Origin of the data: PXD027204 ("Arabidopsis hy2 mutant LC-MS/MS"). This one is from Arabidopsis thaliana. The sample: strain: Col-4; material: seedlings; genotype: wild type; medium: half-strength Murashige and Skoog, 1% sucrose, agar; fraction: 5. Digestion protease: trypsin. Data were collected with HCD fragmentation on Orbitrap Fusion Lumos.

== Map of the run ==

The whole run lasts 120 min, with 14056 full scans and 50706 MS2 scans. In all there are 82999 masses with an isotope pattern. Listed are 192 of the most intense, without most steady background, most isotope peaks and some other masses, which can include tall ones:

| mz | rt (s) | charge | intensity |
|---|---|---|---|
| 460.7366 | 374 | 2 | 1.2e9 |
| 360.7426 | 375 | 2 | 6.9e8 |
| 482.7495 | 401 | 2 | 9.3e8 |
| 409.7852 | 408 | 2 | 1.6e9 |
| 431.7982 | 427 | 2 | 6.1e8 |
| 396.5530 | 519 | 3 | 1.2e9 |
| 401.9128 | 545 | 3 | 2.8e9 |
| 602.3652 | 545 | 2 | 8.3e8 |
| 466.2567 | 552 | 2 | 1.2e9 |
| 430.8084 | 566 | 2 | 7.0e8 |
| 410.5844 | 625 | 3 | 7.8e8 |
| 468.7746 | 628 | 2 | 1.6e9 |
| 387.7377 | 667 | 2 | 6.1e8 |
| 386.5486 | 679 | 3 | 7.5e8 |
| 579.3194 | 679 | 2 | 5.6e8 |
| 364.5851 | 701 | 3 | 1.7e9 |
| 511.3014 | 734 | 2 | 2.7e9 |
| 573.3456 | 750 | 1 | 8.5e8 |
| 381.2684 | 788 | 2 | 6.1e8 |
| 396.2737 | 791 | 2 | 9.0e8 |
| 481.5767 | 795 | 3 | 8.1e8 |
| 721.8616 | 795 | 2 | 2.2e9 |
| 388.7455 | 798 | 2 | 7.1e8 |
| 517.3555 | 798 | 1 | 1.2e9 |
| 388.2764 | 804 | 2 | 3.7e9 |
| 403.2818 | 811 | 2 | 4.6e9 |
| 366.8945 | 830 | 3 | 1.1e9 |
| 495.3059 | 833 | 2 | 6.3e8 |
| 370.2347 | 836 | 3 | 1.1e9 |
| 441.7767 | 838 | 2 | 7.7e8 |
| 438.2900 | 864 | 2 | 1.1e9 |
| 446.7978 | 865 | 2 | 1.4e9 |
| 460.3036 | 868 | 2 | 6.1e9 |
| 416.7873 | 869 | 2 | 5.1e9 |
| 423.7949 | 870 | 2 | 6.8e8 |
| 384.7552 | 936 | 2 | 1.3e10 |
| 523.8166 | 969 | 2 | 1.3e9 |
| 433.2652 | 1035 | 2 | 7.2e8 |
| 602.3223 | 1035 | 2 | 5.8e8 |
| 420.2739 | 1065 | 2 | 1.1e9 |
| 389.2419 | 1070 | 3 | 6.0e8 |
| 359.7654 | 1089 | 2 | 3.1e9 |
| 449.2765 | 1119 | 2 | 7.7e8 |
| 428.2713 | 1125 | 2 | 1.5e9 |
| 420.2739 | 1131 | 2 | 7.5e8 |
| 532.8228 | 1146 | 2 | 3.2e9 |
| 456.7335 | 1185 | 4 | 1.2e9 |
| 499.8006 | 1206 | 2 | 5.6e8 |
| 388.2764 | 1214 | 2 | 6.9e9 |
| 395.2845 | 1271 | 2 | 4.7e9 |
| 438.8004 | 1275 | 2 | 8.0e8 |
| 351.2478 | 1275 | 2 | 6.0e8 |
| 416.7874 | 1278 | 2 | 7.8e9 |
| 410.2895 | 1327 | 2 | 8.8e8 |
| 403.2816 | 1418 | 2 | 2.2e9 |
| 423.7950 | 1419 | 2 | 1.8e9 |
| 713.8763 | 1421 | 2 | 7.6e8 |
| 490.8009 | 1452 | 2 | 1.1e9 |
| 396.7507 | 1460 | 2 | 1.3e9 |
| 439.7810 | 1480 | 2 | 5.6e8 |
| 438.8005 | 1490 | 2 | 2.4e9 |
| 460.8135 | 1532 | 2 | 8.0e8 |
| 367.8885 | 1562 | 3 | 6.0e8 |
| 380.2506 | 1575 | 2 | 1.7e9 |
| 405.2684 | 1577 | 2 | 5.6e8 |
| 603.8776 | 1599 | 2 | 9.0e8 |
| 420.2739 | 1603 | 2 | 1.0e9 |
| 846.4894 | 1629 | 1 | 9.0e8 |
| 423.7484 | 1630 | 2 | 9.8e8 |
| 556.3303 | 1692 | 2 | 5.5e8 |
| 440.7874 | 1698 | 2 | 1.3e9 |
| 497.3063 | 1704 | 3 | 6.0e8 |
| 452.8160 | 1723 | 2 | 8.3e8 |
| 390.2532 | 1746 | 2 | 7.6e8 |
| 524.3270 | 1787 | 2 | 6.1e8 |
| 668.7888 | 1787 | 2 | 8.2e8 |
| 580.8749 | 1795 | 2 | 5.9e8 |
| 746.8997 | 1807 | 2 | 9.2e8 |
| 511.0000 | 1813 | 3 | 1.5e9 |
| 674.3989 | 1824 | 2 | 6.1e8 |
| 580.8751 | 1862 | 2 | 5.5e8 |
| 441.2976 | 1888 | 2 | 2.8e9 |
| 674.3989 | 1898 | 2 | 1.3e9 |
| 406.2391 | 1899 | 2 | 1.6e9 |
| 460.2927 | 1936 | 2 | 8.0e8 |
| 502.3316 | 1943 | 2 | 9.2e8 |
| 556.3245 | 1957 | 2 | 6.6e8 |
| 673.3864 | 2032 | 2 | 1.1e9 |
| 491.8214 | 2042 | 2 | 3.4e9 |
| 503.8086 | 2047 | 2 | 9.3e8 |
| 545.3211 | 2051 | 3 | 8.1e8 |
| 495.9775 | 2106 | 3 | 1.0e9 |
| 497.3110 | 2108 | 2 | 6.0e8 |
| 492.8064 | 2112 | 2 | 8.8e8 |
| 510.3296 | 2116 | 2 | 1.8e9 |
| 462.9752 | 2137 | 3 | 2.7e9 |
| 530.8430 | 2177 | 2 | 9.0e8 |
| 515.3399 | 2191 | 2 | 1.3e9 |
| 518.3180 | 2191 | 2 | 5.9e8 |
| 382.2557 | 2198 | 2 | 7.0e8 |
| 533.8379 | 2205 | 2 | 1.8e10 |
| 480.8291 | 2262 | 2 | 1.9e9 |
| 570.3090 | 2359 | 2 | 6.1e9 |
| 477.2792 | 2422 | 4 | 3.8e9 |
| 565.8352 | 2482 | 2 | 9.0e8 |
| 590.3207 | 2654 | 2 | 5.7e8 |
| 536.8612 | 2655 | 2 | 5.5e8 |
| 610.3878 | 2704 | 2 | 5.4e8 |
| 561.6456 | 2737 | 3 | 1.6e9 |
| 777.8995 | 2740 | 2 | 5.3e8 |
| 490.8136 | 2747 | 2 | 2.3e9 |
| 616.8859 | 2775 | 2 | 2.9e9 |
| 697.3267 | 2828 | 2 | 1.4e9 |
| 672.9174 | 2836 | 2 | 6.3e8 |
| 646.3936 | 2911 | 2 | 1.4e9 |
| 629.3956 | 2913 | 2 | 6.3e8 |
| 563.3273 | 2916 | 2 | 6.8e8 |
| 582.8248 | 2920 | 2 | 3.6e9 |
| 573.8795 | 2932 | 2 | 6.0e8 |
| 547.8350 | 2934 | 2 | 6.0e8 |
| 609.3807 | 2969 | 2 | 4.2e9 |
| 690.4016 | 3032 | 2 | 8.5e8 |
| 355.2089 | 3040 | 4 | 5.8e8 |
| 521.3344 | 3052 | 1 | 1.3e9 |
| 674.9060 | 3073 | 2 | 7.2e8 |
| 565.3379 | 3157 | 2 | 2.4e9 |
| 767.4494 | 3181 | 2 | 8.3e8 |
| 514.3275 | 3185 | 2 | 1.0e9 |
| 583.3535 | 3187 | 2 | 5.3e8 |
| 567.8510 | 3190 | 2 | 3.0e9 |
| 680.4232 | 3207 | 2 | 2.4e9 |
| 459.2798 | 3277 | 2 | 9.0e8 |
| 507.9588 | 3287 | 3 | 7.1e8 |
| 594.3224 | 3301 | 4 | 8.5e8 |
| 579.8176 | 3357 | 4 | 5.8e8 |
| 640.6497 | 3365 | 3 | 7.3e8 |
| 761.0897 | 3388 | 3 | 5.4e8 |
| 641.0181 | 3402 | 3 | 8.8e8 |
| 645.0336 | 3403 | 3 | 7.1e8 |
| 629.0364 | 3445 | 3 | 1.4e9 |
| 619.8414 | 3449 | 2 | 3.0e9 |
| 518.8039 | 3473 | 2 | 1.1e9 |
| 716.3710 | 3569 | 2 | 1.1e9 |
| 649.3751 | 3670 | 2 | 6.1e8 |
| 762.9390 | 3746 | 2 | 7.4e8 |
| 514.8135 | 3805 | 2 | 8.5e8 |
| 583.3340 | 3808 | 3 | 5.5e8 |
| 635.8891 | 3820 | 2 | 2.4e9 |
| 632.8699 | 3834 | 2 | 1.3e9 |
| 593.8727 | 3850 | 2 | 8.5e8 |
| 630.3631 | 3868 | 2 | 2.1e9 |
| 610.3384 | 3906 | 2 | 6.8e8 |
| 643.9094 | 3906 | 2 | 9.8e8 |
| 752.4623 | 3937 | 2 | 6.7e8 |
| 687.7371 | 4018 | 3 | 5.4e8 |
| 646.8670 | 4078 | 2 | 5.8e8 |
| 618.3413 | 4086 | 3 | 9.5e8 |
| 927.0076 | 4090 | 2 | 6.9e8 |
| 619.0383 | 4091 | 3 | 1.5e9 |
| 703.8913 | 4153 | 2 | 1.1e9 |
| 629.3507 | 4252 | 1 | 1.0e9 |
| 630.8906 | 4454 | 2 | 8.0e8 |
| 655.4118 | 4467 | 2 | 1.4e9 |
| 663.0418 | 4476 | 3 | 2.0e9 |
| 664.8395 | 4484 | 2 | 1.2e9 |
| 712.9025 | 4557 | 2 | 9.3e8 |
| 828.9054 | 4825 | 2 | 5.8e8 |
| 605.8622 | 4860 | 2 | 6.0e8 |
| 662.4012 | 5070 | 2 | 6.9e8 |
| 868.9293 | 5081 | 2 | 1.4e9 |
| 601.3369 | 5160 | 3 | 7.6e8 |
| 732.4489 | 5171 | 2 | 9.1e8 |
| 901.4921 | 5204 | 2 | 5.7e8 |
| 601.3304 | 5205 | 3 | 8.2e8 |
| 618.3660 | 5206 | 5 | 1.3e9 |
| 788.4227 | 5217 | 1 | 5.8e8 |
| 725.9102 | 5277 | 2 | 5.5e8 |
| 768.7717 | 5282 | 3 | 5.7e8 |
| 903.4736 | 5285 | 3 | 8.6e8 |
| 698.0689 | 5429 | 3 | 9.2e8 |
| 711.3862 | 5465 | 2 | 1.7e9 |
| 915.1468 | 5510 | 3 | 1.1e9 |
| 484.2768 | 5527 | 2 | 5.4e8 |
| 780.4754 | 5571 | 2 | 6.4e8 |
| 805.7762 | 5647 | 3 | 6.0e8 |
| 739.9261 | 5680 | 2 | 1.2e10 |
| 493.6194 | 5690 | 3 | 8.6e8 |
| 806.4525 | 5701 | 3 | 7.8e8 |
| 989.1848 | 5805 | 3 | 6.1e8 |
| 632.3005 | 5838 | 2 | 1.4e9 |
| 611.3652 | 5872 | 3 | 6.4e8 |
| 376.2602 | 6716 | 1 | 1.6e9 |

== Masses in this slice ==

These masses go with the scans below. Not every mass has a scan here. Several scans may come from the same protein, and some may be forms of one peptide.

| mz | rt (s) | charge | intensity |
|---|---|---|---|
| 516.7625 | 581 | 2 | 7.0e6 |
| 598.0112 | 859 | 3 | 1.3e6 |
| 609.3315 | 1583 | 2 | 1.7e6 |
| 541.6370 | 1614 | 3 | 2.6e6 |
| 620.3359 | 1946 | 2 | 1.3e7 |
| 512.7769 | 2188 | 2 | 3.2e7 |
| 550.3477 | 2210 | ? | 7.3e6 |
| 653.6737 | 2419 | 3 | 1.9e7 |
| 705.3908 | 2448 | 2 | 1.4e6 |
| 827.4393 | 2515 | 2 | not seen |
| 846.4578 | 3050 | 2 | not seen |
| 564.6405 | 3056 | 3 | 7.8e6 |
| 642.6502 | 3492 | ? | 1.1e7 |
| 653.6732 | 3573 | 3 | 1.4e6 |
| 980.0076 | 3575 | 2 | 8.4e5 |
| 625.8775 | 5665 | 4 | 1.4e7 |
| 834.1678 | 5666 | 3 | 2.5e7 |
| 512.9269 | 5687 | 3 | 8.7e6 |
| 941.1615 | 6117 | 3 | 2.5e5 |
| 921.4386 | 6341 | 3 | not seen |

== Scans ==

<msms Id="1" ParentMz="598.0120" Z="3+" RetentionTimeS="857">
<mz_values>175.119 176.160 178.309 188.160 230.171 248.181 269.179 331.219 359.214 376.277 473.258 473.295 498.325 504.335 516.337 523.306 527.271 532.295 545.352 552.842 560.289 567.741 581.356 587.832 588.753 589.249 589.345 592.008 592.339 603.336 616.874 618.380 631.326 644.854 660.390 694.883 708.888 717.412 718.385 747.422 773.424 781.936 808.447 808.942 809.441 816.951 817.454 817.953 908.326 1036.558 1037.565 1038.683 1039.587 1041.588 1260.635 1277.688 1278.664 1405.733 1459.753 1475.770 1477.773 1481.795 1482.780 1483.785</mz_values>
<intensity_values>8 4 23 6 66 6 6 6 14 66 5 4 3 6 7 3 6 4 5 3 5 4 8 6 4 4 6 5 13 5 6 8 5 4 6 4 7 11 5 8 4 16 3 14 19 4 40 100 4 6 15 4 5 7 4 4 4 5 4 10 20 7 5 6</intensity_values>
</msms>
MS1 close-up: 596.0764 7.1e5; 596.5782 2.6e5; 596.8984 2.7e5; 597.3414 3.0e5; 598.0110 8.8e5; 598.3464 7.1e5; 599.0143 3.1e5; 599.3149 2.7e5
Peptide call: (+229.16)-ENSAGK(+229.16)ENQK(+229.16), probability 99%
Fragment annotation: 376.277 y1+, 230.171 intact tag, 359.214 b1+, 592.339 prec-NH3+++, 717.412 y9++, 618.380 y3+, 747.422 y4+, 581.356 y6++, 660.390 y8++, 331.219 a1+, 504.335 y2+, 616.874 y7++, 587.832 b7++, 631.326 b4+, 592.008 prec-H2O+++, 473.258 b2+, 603.336 a4+, 560.289 b3+, 644.854 b8++, 532.295 a3+, 523.306 b6++, 552.842 y5++

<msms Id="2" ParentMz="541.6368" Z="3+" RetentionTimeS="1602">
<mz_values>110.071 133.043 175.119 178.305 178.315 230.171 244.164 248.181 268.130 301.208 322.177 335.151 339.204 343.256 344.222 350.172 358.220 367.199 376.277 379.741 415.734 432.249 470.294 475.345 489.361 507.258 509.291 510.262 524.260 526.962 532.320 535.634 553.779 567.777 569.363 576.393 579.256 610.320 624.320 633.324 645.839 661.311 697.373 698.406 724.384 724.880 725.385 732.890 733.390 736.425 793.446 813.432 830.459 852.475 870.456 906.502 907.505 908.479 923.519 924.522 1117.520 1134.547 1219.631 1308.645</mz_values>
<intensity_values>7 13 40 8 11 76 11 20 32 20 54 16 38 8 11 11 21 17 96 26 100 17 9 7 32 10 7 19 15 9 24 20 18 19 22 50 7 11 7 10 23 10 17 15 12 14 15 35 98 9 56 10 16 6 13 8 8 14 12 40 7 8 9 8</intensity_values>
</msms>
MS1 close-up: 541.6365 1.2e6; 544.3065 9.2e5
Peptide call: (+229.16)-TRVEDGC(+57.02)SIK(+229.16), probability 99%
Fragment annotation: 415.734 b5++, 376.277 y1+, 230.171 intact tag, 793.446 y5+, 576.393 y3+, 489.361 y2+, 569.363 b3-NH3+, 358.220 b4++, 535.634 prec-H2O+++, 567.777 b8++, 510.262 y7-H2O++, 830.459 b5+, 698.406 b4-NH3+, 524.260 b7++, 908.479 y6+, 870.456 b6-NH3+, 133.043 imm(C(cam)), 244.164 b2++, 813.432 b5-NH3+, 470.294 b2-NH3+, 736.425 y4+, 1134.547 b8+, 624.320 b9++, 1117.520 b8-NH3+

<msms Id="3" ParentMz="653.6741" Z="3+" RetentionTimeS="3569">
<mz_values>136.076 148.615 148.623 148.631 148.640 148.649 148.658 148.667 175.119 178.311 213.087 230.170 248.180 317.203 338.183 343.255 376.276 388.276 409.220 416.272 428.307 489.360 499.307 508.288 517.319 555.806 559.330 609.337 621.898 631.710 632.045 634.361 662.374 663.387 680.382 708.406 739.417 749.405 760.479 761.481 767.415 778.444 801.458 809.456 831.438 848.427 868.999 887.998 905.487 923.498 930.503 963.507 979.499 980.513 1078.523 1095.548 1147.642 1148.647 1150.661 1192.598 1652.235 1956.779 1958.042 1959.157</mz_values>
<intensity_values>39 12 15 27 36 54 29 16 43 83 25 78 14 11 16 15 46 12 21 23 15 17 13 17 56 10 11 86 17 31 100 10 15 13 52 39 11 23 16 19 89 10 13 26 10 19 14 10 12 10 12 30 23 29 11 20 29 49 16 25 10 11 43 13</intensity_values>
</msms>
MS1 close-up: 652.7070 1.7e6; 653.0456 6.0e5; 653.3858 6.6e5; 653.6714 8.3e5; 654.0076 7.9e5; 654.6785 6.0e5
Peptide call: (+229.16)-SVTYSPDGNTVTVAYR, probability 99%
Fragment annotation: 767.415 b5+, 609.337 y5+, 230.170 intact tag, 517.319 b3+, 680.382 b4+, 175.119 y1+, 708.406 y6+, 136.076 imm(Y), 980.513 y9+, 809.456 y7+, 213.087 int(PD), 1192.598 y11+, 979.499 b7+, 749.405 b5-H2O+, 416.272 b2+, 409.220 y3+, 1095.548 y10+, 508.288 y4+, 338.183 y2+, 662.374 b4-H2O+, 499.307 b3-H2O+, 905.487 y8-H2O+, 388.276 a2+, 317.203 b1+, 739.417 a5+, 1078.523 y10-NH3+, 923.498 y8+

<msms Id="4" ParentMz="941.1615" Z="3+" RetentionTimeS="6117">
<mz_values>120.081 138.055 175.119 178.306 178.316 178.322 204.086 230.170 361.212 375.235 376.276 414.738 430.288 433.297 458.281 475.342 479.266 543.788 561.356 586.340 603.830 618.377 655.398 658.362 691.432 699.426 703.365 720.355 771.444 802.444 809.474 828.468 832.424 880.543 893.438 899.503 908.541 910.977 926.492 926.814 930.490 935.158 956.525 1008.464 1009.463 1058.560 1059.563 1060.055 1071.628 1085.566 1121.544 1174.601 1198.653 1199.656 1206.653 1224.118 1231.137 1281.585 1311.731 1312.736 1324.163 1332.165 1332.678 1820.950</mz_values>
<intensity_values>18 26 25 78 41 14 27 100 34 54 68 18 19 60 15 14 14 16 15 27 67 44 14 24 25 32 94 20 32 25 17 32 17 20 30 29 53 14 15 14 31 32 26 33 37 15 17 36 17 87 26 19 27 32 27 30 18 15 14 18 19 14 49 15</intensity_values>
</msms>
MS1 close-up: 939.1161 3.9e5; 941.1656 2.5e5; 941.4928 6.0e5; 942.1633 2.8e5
Peptide call: (+229.16)-MLNDVQAGLTEVDK(+229.16)ETEDLSR, probability 99%
Fragment annotation: 230.170 intact tag, 703.365 b4+, 603.830 y8++, 375.235 y3+, 1060.055 y17++, 361.212 b1+, 935.158 prec-H2O+++, 930.490 b6+, 1224.118 b18++, 1206.653 y8+, 802.444 b5+, 175.119 y1+, 720.355 y6+, 1324.163 b20++, 1174.601 y19++, 1231.137 y20++, 1059.563 b8+ 13C, 1820.950 y14+, 1058.560 b8+, 910.977 y14++
Looks chimeric with: (+229.16)-AVEELGAGEILLNC(+57.02)IDC(+57.02)DGQGK(+229.16) (3+, m/z 940.48): 376.276 y1+, 433.297 y2+, 561.356 y3+, 618.377 y4+, 658.362 b4+, 771.444 b5+, 828.468 b6+, 893.438 y6+, 899.503 b7+, 956.525 b8+, 1008.464 y7+, 1085.566 b9+, 1121.544 y8+, 1198.653 b10+, 1281.585 y9+, 1311.731 b11+

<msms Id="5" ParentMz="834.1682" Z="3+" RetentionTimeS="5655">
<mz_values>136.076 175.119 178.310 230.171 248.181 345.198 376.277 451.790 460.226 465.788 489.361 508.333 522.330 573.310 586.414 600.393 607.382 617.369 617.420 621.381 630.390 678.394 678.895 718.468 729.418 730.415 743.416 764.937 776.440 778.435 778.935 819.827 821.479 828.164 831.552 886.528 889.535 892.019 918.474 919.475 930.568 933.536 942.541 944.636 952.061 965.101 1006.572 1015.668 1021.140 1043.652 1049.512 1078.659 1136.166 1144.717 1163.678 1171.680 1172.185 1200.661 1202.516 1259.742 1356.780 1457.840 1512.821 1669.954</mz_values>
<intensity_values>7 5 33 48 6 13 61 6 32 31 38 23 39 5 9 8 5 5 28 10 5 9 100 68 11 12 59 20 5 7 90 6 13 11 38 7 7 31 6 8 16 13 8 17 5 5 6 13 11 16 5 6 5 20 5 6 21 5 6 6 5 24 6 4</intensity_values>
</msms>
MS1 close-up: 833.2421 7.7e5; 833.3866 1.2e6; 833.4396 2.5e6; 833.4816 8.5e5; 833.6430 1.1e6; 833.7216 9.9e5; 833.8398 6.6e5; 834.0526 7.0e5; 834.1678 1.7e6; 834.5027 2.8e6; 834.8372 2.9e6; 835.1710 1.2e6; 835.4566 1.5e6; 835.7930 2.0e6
Peptide call: (+229.16)-DDLK(+229.16)LPTDEALLTQLK(+229.16), probability 99%
Fragment annotation: 678.895 b8++, 778.935 b10++, 718.468 y4+, 376.277 y1+, 743.416 b9++, 230.171 intact tag, 522.330 b5++, 489.361 y2+, 831.552 y5+, 460.226 b2+, 465.788 b4++, 892.019 b12++, 617.420 y3+, 1457.840 y11+, 1144.717 y8+, 944.636 y6+, 1043.652 b5+, 930.568 b4+, 1015.668 y7+, 345.198 b1+, 933.536 b13-H2O++, 1021.140 y14++, 828.164 prec-H2O+++, 621.381 b7++, 600.393 y3-NH3+, 942.541 b13++, 1006.572 b14++, 1259.742 y9+, 1078.659 y15++, 573.310 b3+, 1356.780 b8+, 1669.954 b11+

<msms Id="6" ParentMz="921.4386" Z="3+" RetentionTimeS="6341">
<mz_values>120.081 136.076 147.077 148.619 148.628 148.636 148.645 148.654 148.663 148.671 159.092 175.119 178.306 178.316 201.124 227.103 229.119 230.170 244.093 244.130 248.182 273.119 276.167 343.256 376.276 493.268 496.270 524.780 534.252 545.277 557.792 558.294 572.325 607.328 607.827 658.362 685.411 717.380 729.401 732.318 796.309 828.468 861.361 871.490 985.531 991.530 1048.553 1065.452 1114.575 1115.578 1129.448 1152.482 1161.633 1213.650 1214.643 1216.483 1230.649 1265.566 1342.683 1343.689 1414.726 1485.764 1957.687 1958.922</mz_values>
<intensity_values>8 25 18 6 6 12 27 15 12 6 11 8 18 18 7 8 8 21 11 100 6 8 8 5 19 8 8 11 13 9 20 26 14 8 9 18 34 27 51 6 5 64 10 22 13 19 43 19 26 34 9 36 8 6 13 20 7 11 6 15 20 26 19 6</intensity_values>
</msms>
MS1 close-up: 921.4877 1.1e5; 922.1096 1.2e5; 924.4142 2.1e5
Peptide call: (+229.16)-EGELAVYGLSNALSGFEM(+15.99)DEETR, probability 99%
Fragment annotation: 828.468 b6+, 729.401 b5+, 1048.553 b8+, 1152.482 y10-CH4SO+, 136.076 imm(Y), 230.170 intact tag, 1216.483 y10+, 1065.452 y9-CH4SO+, 991.530 b7+, 658.362 b4+, 534.252 y4+, 1265.566 y11-CH4SO+, 861.361 y7-CH4SO+, 545.277 b3+, 1129.448 y9+, 1161.633 b9+, 273.119 int(SNA), 120.081 imm(F), 276.167 y2+, 175.119 y1+, 1230.649 b10-H2O+, 732.318 y6-CH4SO+, 796.309 y6+
Looks chimeric with: (+229.16)-NVELWNEVEAALPQ (2+, m/z 920.99): 147.077 y1+, 244.130 y2+, 572.325 b3+, 685.411 b4+, 871.490 b5+, 985.531 b6+, 1114.575 b7+, 1213.650 b8+, 1342.683 b9+

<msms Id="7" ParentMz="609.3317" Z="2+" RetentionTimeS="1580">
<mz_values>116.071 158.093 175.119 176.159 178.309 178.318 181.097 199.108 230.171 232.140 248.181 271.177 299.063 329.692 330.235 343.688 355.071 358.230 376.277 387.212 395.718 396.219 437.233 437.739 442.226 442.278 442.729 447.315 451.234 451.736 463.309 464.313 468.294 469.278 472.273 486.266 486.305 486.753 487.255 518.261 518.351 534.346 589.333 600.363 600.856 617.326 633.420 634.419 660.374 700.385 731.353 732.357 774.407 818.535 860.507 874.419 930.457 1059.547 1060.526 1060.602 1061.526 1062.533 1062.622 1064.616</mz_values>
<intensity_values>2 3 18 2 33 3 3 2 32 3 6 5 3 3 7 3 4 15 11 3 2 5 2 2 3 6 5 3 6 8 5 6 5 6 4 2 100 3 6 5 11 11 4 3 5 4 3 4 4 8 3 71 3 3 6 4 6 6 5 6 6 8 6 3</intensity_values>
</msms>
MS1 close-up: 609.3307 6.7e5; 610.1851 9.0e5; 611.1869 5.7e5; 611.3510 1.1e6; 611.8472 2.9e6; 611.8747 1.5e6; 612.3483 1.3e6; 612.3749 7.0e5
Peptide call: (+229.16)-QC(+57.02)VDPTIR, probability 98%
Fragment annotation: 486.305 y4+, 732.357 b4+, 230.171 intact tag, 175.119 y1+, 358.230 b1+, 330.235 a1+, 930.457 b6+, 469.278 y4-NH3+, 468.294 y4-H2O+, 518.261 b2+, 271.177 y2-NH3+, 617.326 b3+, 589.333 a3+, 158.093 y1-NH3+, 181.097 int(PT-H2O), 199.108 int(PT)

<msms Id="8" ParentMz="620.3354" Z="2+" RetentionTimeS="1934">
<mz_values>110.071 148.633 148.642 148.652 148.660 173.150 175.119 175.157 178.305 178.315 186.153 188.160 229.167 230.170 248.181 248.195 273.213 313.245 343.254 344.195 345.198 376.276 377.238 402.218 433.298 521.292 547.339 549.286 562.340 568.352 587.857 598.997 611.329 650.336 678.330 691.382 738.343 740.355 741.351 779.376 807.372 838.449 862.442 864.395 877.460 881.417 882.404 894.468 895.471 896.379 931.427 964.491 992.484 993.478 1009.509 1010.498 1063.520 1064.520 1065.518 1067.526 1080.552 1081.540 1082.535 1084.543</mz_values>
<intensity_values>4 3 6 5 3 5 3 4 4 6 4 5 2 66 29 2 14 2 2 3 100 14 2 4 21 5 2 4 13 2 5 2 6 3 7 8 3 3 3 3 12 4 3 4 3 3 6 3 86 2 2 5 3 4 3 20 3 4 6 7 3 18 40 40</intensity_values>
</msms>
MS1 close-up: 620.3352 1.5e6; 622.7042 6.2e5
Peptide call: (+229.16)-N(+0.98)GFEEGK(+229.16), probability 99%
Fragment annotation: 345.198 b1+, 895.471 y6+, 230.170 intact tag, 433.298 y2+, 376.276 y1+, 562.340 y3+, 807.372 b5+, 691.382 y4+, 678.330 b4+, 611.329 prec-H2O++, 521.292 a3+, 402.218 b2+, 838.449 y5+, 864.395 b6+, 549.286 b3+, 779.376 a5+, 650.336 a4+, 877.460 y6-H2O+

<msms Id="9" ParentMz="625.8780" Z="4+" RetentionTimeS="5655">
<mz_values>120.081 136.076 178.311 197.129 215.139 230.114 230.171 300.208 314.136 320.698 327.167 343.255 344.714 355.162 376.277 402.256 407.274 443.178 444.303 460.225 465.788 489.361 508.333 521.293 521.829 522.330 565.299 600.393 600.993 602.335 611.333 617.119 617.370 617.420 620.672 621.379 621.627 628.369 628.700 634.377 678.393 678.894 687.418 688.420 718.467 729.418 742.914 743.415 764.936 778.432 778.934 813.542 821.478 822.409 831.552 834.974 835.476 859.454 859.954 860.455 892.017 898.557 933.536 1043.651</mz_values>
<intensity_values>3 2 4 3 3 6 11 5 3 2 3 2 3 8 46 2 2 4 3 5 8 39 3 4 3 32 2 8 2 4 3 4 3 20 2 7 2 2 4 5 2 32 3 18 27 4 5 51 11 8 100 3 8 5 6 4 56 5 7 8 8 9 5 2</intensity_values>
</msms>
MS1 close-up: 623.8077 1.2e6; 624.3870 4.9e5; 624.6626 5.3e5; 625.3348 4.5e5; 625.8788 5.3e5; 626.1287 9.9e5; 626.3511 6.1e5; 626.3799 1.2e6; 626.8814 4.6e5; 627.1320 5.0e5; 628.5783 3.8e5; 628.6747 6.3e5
The same neutral mass as scan 5, in a different charge state and at about the same time. Recurring here: scan 5's b9++, b10++, b12++, y1+, y2+, y3+, y4+ and y5+.
Peptide call: (+229.16)-DDLK(+229.16)LPTDEALLTQLK(+229.16), probability 99%
Fragment annotation: 778.934 b10++, 835.476 b11++, 743.415 b9++, 376.277 y1+, 489.361 y2+, 678.894 b8++, 522.330 b5++, 718.467 y4+, 617.420 y3+, 230.171 intact tag, 465.788 b4++, 600.393 y3-NH3+, 892.017 b12++, 621.379 b7++, 831.552 y5+, 230.114 int(TQ), 933.536 b13-H2O++, 460.225 b2+, 443.178 int(PTDE), 197.129 int(LT-H2O), 813.542 y5-H2O+, 215.139 int(LT), 314.136 int(PTD), 1043.651 b5+, 407.274 y5-H2O++, 621.627 prec-NH3++++

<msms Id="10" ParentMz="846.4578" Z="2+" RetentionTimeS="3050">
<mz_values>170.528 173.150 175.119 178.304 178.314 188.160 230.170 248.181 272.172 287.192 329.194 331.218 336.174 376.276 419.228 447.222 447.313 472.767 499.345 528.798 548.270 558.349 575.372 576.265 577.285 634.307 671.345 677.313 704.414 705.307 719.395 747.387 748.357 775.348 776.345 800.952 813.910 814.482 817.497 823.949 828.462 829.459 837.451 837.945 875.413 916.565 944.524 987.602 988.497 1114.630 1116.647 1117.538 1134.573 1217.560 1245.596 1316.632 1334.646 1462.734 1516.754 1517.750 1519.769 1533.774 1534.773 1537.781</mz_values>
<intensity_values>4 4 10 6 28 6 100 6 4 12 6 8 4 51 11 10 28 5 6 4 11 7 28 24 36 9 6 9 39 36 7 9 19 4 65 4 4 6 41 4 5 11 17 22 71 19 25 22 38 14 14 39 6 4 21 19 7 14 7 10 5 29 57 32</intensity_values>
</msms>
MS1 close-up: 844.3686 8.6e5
Peptide call: (+229.16)-GC(+57.02)EEAVIEQAK(+229.16), probability 99%
Fragment annotation: 230.170 intact tag, 875.413 b6+, 776.345 b5+, 376.276 y1+, 817.497 y5+, 704.414 y4+, 1117.538 b8+, 988.497 b7+, 705.307 b4+, 575.372 y3+, 447.313 y2+, 576.265 b3+, 837.945 prec-NH3++, 987.602 y7+, 1245.596 b9+, 916.565 y6+, 1316.632 b10+, 837.451 prec-H2O++, 1116.647 y8+, 287.192 b1+, 419.228 a2+, 548.270 a3+, 447.222 b2+, 677.313 a4+, 558.349 y3-NH3+

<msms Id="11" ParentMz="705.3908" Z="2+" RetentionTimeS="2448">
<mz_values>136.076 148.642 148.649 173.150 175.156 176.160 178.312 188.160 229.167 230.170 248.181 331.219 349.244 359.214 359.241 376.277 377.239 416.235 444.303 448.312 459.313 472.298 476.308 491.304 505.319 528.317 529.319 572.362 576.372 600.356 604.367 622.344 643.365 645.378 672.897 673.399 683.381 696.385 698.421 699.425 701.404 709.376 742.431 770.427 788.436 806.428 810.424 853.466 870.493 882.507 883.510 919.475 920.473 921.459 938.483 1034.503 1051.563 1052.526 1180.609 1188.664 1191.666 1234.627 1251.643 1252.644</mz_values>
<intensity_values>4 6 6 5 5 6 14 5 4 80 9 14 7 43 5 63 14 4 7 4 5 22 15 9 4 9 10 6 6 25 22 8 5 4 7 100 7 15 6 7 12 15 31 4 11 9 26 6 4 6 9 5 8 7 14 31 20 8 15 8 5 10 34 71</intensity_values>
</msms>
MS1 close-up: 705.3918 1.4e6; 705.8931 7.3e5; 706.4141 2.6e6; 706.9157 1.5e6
Peptide call: (+229.16)-ELQTSMDK(+229.16), probability 99%
Fragment annotation: 230.170 intact tag, 376.277 y1+, 359.214 b1+, 1034.503 b7+, 810.424 y5+, 600.356 b3+, 472.298 b2+, 1051.563 y7+, 696.385 prec-H2O++, 709.376 y4+, 331.219 a1+, 938.483 y6+, 701.404 b4+, 788.436 b5+, 491.304 y2+, 622.344 y3+, 920.473 y6-H2O+, 444.303 a2+, 921.459 y6-NH3+, 572.362 a3+, 919.475 b6+, 770.427 b5-H2O+

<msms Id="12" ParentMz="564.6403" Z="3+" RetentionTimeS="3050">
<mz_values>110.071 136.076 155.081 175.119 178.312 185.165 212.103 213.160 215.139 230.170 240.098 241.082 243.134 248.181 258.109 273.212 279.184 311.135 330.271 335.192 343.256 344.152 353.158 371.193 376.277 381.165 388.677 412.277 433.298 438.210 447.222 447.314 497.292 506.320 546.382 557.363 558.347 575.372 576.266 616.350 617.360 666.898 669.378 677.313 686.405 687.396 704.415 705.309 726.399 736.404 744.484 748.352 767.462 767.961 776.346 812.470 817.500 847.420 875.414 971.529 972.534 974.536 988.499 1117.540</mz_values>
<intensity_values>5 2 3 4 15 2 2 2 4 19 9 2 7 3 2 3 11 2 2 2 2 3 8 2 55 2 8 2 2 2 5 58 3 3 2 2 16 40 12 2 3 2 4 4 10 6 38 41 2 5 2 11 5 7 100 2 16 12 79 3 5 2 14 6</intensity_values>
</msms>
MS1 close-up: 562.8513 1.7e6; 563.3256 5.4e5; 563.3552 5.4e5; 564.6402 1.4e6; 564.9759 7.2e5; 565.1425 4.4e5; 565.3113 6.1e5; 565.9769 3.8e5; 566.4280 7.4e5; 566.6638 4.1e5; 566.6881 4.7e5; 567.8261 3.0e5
Same neutral mass as scan 10, in a different charge state and at about the same time. The peaks in common include that scan's b6+, b7+, b8+, y1+, y2+, y3+, y4+ and y5+.
Peptide call: (+229.16)-GC(+57.02)EEAVIEQAK(+229.16), probability 99%
Fragment annotation: 776.346 b5+, 875.414 b6+, 447.314 y2+, 376.277 y1+, 705.309 b4+, 575.372 y3+, 704.415 y4+, 230.170 intact tag, 558.347 y3-NH3+, 817.500 y5+, 988.499 b7+, 847.420 a6+, 576.266 b3+, 748.352 a5+, 686.405 y4-H2O+, 240.098 int(EQ-H2O), 243.134 int(IE), 1117.540 b8+, 447.222 b2+, 677.313 a4+, 215.139 int(IE-CO), 258.109 int(EQ), 185.165 int(VI-CO), 371.193 int(IEQ), 557.363 y3-H2O+, 213.160 int(VI)

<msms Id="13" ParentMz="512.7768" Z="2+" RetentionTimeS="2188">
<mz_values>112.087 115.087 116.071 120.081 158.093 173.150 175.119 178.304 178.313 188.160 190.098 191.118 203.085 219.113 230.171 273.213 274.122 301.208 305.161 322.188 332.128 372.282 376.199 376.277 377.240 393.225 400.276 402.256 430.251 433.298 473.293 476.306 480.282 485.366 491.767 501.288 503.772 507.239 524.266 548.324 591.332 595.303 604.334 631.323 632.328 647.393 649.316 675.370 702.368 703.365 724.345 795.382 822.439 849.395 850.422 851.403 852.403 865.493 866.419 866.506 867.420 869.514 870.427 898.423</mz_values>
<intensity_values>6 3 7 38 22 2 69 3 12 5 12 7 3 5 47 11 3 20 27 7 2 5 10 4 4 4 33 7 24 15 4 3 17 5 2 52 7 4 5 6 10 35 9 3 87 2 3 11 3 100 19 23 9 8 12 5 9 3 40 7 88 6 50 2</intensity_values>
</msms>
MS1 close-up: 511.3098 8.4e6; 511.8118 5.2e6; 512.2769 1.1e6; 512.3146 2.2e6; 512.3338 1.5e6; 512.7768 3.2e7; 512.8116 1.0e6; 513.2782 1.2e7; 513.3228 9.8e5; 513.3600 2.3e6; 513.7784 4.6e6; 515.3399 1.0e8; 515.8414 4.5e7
Peptide call: (+229.16)-AEAMAFR, probability 99%
Fragment annotation: 703.365 b5+, 632.328 b4+, 175.119 y1+, 501.288 b3+, 230.171 intact tag, 120.081 imm(F), 595.303 y5+, 305.161 y2-NH3+, 430.251 b2+, 158.093 y1-NH3+, 301.208 b1+, 724.345 y6+, 273.213 a1+, 675.370 a5+, 376.199 y3-NH3+, 604.334 a4+, 191.118 int(AF-CO), 503.772 prec-H2O++, 402.256 a2+, 322.188 y2+, 112.087 imm(R-NH3), 219.113 int(AF), 524.266 y4+, 393.225 y3+, 473.293 a3+, 507.239 y4-NH3+, 203.085 int(AM), 274.122 int(AMA), 332.128 int(EAM)

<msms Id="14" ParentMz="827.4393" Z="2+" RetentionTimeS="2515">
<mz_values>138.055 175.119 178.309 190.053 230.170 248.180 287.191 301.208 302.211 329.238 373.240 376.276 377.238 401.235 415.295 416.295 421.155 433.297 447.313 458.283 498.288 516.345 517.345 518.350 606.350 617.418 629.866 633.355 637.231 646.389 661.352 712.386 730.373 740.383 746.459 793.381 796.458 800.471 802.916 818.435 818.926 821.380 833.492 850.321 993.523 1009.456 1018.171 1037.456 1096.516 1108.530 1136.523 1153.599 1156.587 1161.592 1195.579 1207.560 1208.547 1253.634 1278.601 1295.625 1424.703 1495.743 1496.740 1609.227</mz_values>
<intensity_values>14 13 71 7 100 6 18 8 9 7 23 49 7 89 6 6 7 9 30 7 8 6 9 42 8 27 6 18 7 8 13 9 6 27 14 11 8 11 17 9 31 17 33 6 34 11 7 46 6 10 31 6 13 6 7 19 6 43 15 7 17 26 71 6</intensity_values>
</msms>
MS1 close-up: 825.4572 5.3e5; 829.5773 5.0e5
Peptide call: (+229.16)-GNPYC(+57.02)SEVAAK(+229.16), probability 99%
Fragment annotation: 230.170 intact tag, 401.235 b2+, 376.276 y1+, 1037.456 b7+, 1253.634 y9+, 518.350 y3+, 993.523 y7+, 833.492 y6+, 1136.523 b8+, 818.926 prec-NH3++, 447.313 y2+, 617.418 y4+, 373.240 a2+, 1207.560 b9+, 287.191 b1+, 633.355 a4+, 821.380 b5+, 1278.601 b10+, 746.459 y5+, 661.352 b4+, 1156.587 y8+, 1009.456 a7+, 793.381 a5+, 1108.530 a8+, 818.435 prec-H2O++, 498.288 b3+, 421.155 int(PYC(+57.02)), 637.231 int(PYC(+57.02)SE)

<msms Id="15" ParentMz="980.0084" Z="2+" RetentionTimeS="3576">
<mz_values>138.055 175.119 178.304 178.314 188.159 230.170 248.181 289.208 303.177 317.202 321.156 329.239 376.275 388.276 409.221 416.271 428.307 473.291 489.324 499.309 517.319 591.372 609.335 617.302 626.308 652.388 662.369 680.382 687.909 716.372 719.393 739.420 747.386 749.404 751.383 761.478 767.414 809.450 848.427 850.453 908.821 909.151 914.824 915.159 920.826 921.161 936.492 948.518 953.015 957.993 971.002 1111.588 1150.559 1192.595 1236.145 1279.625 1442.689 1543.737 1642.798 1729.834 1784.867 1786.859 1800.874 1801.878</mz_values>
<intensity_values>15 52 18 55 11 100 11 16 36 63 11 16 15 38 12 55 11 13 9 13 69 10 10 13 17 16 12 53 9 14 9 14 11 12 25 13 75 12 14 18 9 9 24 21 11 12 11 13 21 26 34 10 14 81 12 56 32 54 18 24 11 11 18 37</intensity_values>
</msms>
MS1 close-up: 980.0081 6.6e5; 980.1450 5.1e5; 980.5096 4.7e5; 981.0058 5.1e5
The same neutral mass as scan 3, at another charge and at about the same time. Recurring here: scan 3's b3+, b4+, b5+, y1+, y3+, y5+, y7+ and y11+.
Peptide call: (+229.16)-SVTYSPDGNTVTVAYR, probability 99%
Fragment annotation: 230.170 intact tag, 1192.595 y11+, 767.414 b5+, 517.319 b3+, 317.202 b1+, 1279.625 y12+, 416.271 b2+, 1543.737 y14+, 680.382 b4+, 175.119 y1+, 388.276 a2+, 971.002 prec-H2O++, 1442.689 y13+, 1642.798 y15+, 652.388 a4+, 289.208 a1+, 739.420 a5+, 1150.559 b9+, 499.309 b3-H2O+, 809.450 y7+, 749.404 b5-H2O+, 662.369 b4-H2O+, 409.221 y3+, 321.156 y2-NH3+, 609.335 y5+, 489.324 a3+

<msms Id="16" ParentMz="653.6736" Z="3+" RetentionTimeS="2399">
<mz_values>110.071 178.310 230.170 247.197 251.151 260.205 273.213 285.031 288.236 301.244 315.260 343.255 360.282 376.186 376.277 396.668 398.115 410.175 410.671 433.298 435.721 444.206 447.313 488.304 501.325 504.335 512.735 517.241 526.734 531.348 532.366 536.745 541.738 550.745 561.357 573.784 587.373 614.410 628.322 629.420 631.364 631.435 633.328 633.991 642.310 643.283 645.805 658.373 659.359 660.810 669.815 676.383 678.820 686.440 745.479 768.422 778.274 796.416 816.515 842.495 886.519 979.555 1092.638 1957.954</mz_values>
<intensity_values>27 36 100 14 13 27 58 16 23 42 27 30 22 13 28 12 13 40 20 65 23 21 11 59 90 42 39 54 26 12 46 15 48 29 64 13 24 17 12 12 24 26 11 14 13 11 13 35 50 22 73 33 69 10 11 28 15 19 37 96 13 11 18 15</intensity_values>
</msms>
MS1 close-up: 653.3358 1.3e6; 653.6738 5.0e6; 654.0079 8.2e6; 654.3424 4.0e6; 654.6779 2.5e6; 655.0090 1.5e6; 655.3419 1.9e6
Peptide call: unknown

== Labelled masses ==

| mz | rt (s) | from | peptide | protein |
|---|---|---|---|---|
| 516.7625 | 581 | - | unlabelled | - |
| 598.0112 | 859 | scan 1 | (+229.16)-ENSAGK(+229.16)ENQK(+229.16) | IQD30 (or a close relative) |
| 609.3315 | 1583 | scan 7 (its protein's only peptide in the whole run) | (+229.16)-QC(+57.02)VDPTIR | XTH26 (rests on one peptide) |
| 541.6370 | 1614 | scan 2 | (+229.16)-TRVEDGC(+57.02)SIK(+229.16) | RAD52-1 |
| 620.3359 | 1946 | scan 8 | (+229.16)-N(+0.98)GFEEGK(+229.16) | ELF5A-3 |
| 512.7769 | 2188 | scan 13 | (+229.16)-AEAMAFR | RAD52-1 |
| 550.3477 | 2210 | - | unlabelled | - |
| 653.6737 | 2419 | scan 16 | unlabelled | - |
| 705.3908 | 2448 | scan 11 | (+229.16)-ELQTSMDK(+229.16) | Neurofilament light protein (Q8L4Q6) |
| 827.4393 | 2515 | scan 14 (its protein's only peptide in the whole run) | (+229.16)-GNPYC(+57.02)SEVAAK(+229.16) | ATP23 (rests on one peptide) |
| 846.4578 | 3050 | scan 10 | (+229.16)-GC(+57.02)EEAVIEQAK(+229.16) | RHD3 |
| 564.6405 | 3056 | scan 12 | (+229.16)-GC(+57.02)EEAVIEQAK(+229.16) | RHD3 |
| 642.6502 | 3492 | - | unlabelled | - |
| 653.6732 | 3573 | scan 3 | (+229.16)-SVTYSPDGNTVTVAYR | RAD52-1 |
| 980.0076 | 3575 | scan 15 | (+229.16)-SVTYSPDGNTVTVAYR | RAD52-1 |
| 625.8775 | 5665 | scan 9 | (+229.16)-DDLK(+229.16)LPTDEALLTQLK(+229.16) | ELF5A-3 |
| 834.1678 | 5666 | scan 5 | (+229.16)-DDLK(+229.16)LPTDEALLTQLK(+229.16) | ELF5A-3 |
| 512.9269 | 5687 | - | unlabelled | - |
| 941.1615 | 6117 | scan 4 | (+229.16)-MLNDVQAGLTEVDK(+229.16)ETEDLSR | Neurofilament light protein (Q8L4Q6) |
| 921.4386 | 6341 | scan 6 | (+229.16)-EGELAVYGLSNALSGFEM(+15.99)DEETR | RHD3 |

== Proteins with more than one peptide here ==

- Scans 2, 3, 13 and 15: 3 peptides of DNA repair RAD52-like protein 1, mitochondrial (RAD52-1, Q9FVV7). These scans cover residues 72-81, 105-120 and 152-158 of its 176 residues.
- Scans 4 and 11: 2 peptides of Neurofilament light protein (At5g25070, Q8L4Q6). These scans cover residues 430-458 of its 736 residues.
- Scans 5, 8 and 9: 2 peptides of Eukaryotic translation initiation factor 5A-3 (ELF5A-3, Q9C505). These scans cover residues 112-134 of its 158 residues.
- Scans 6, 10 and 12: 2 peptides of Protein ROOT HAIR DEFECTIVE 3 (RHD3, P93042). These scans cover residues 414-424 and 491-513 of its 802 residues.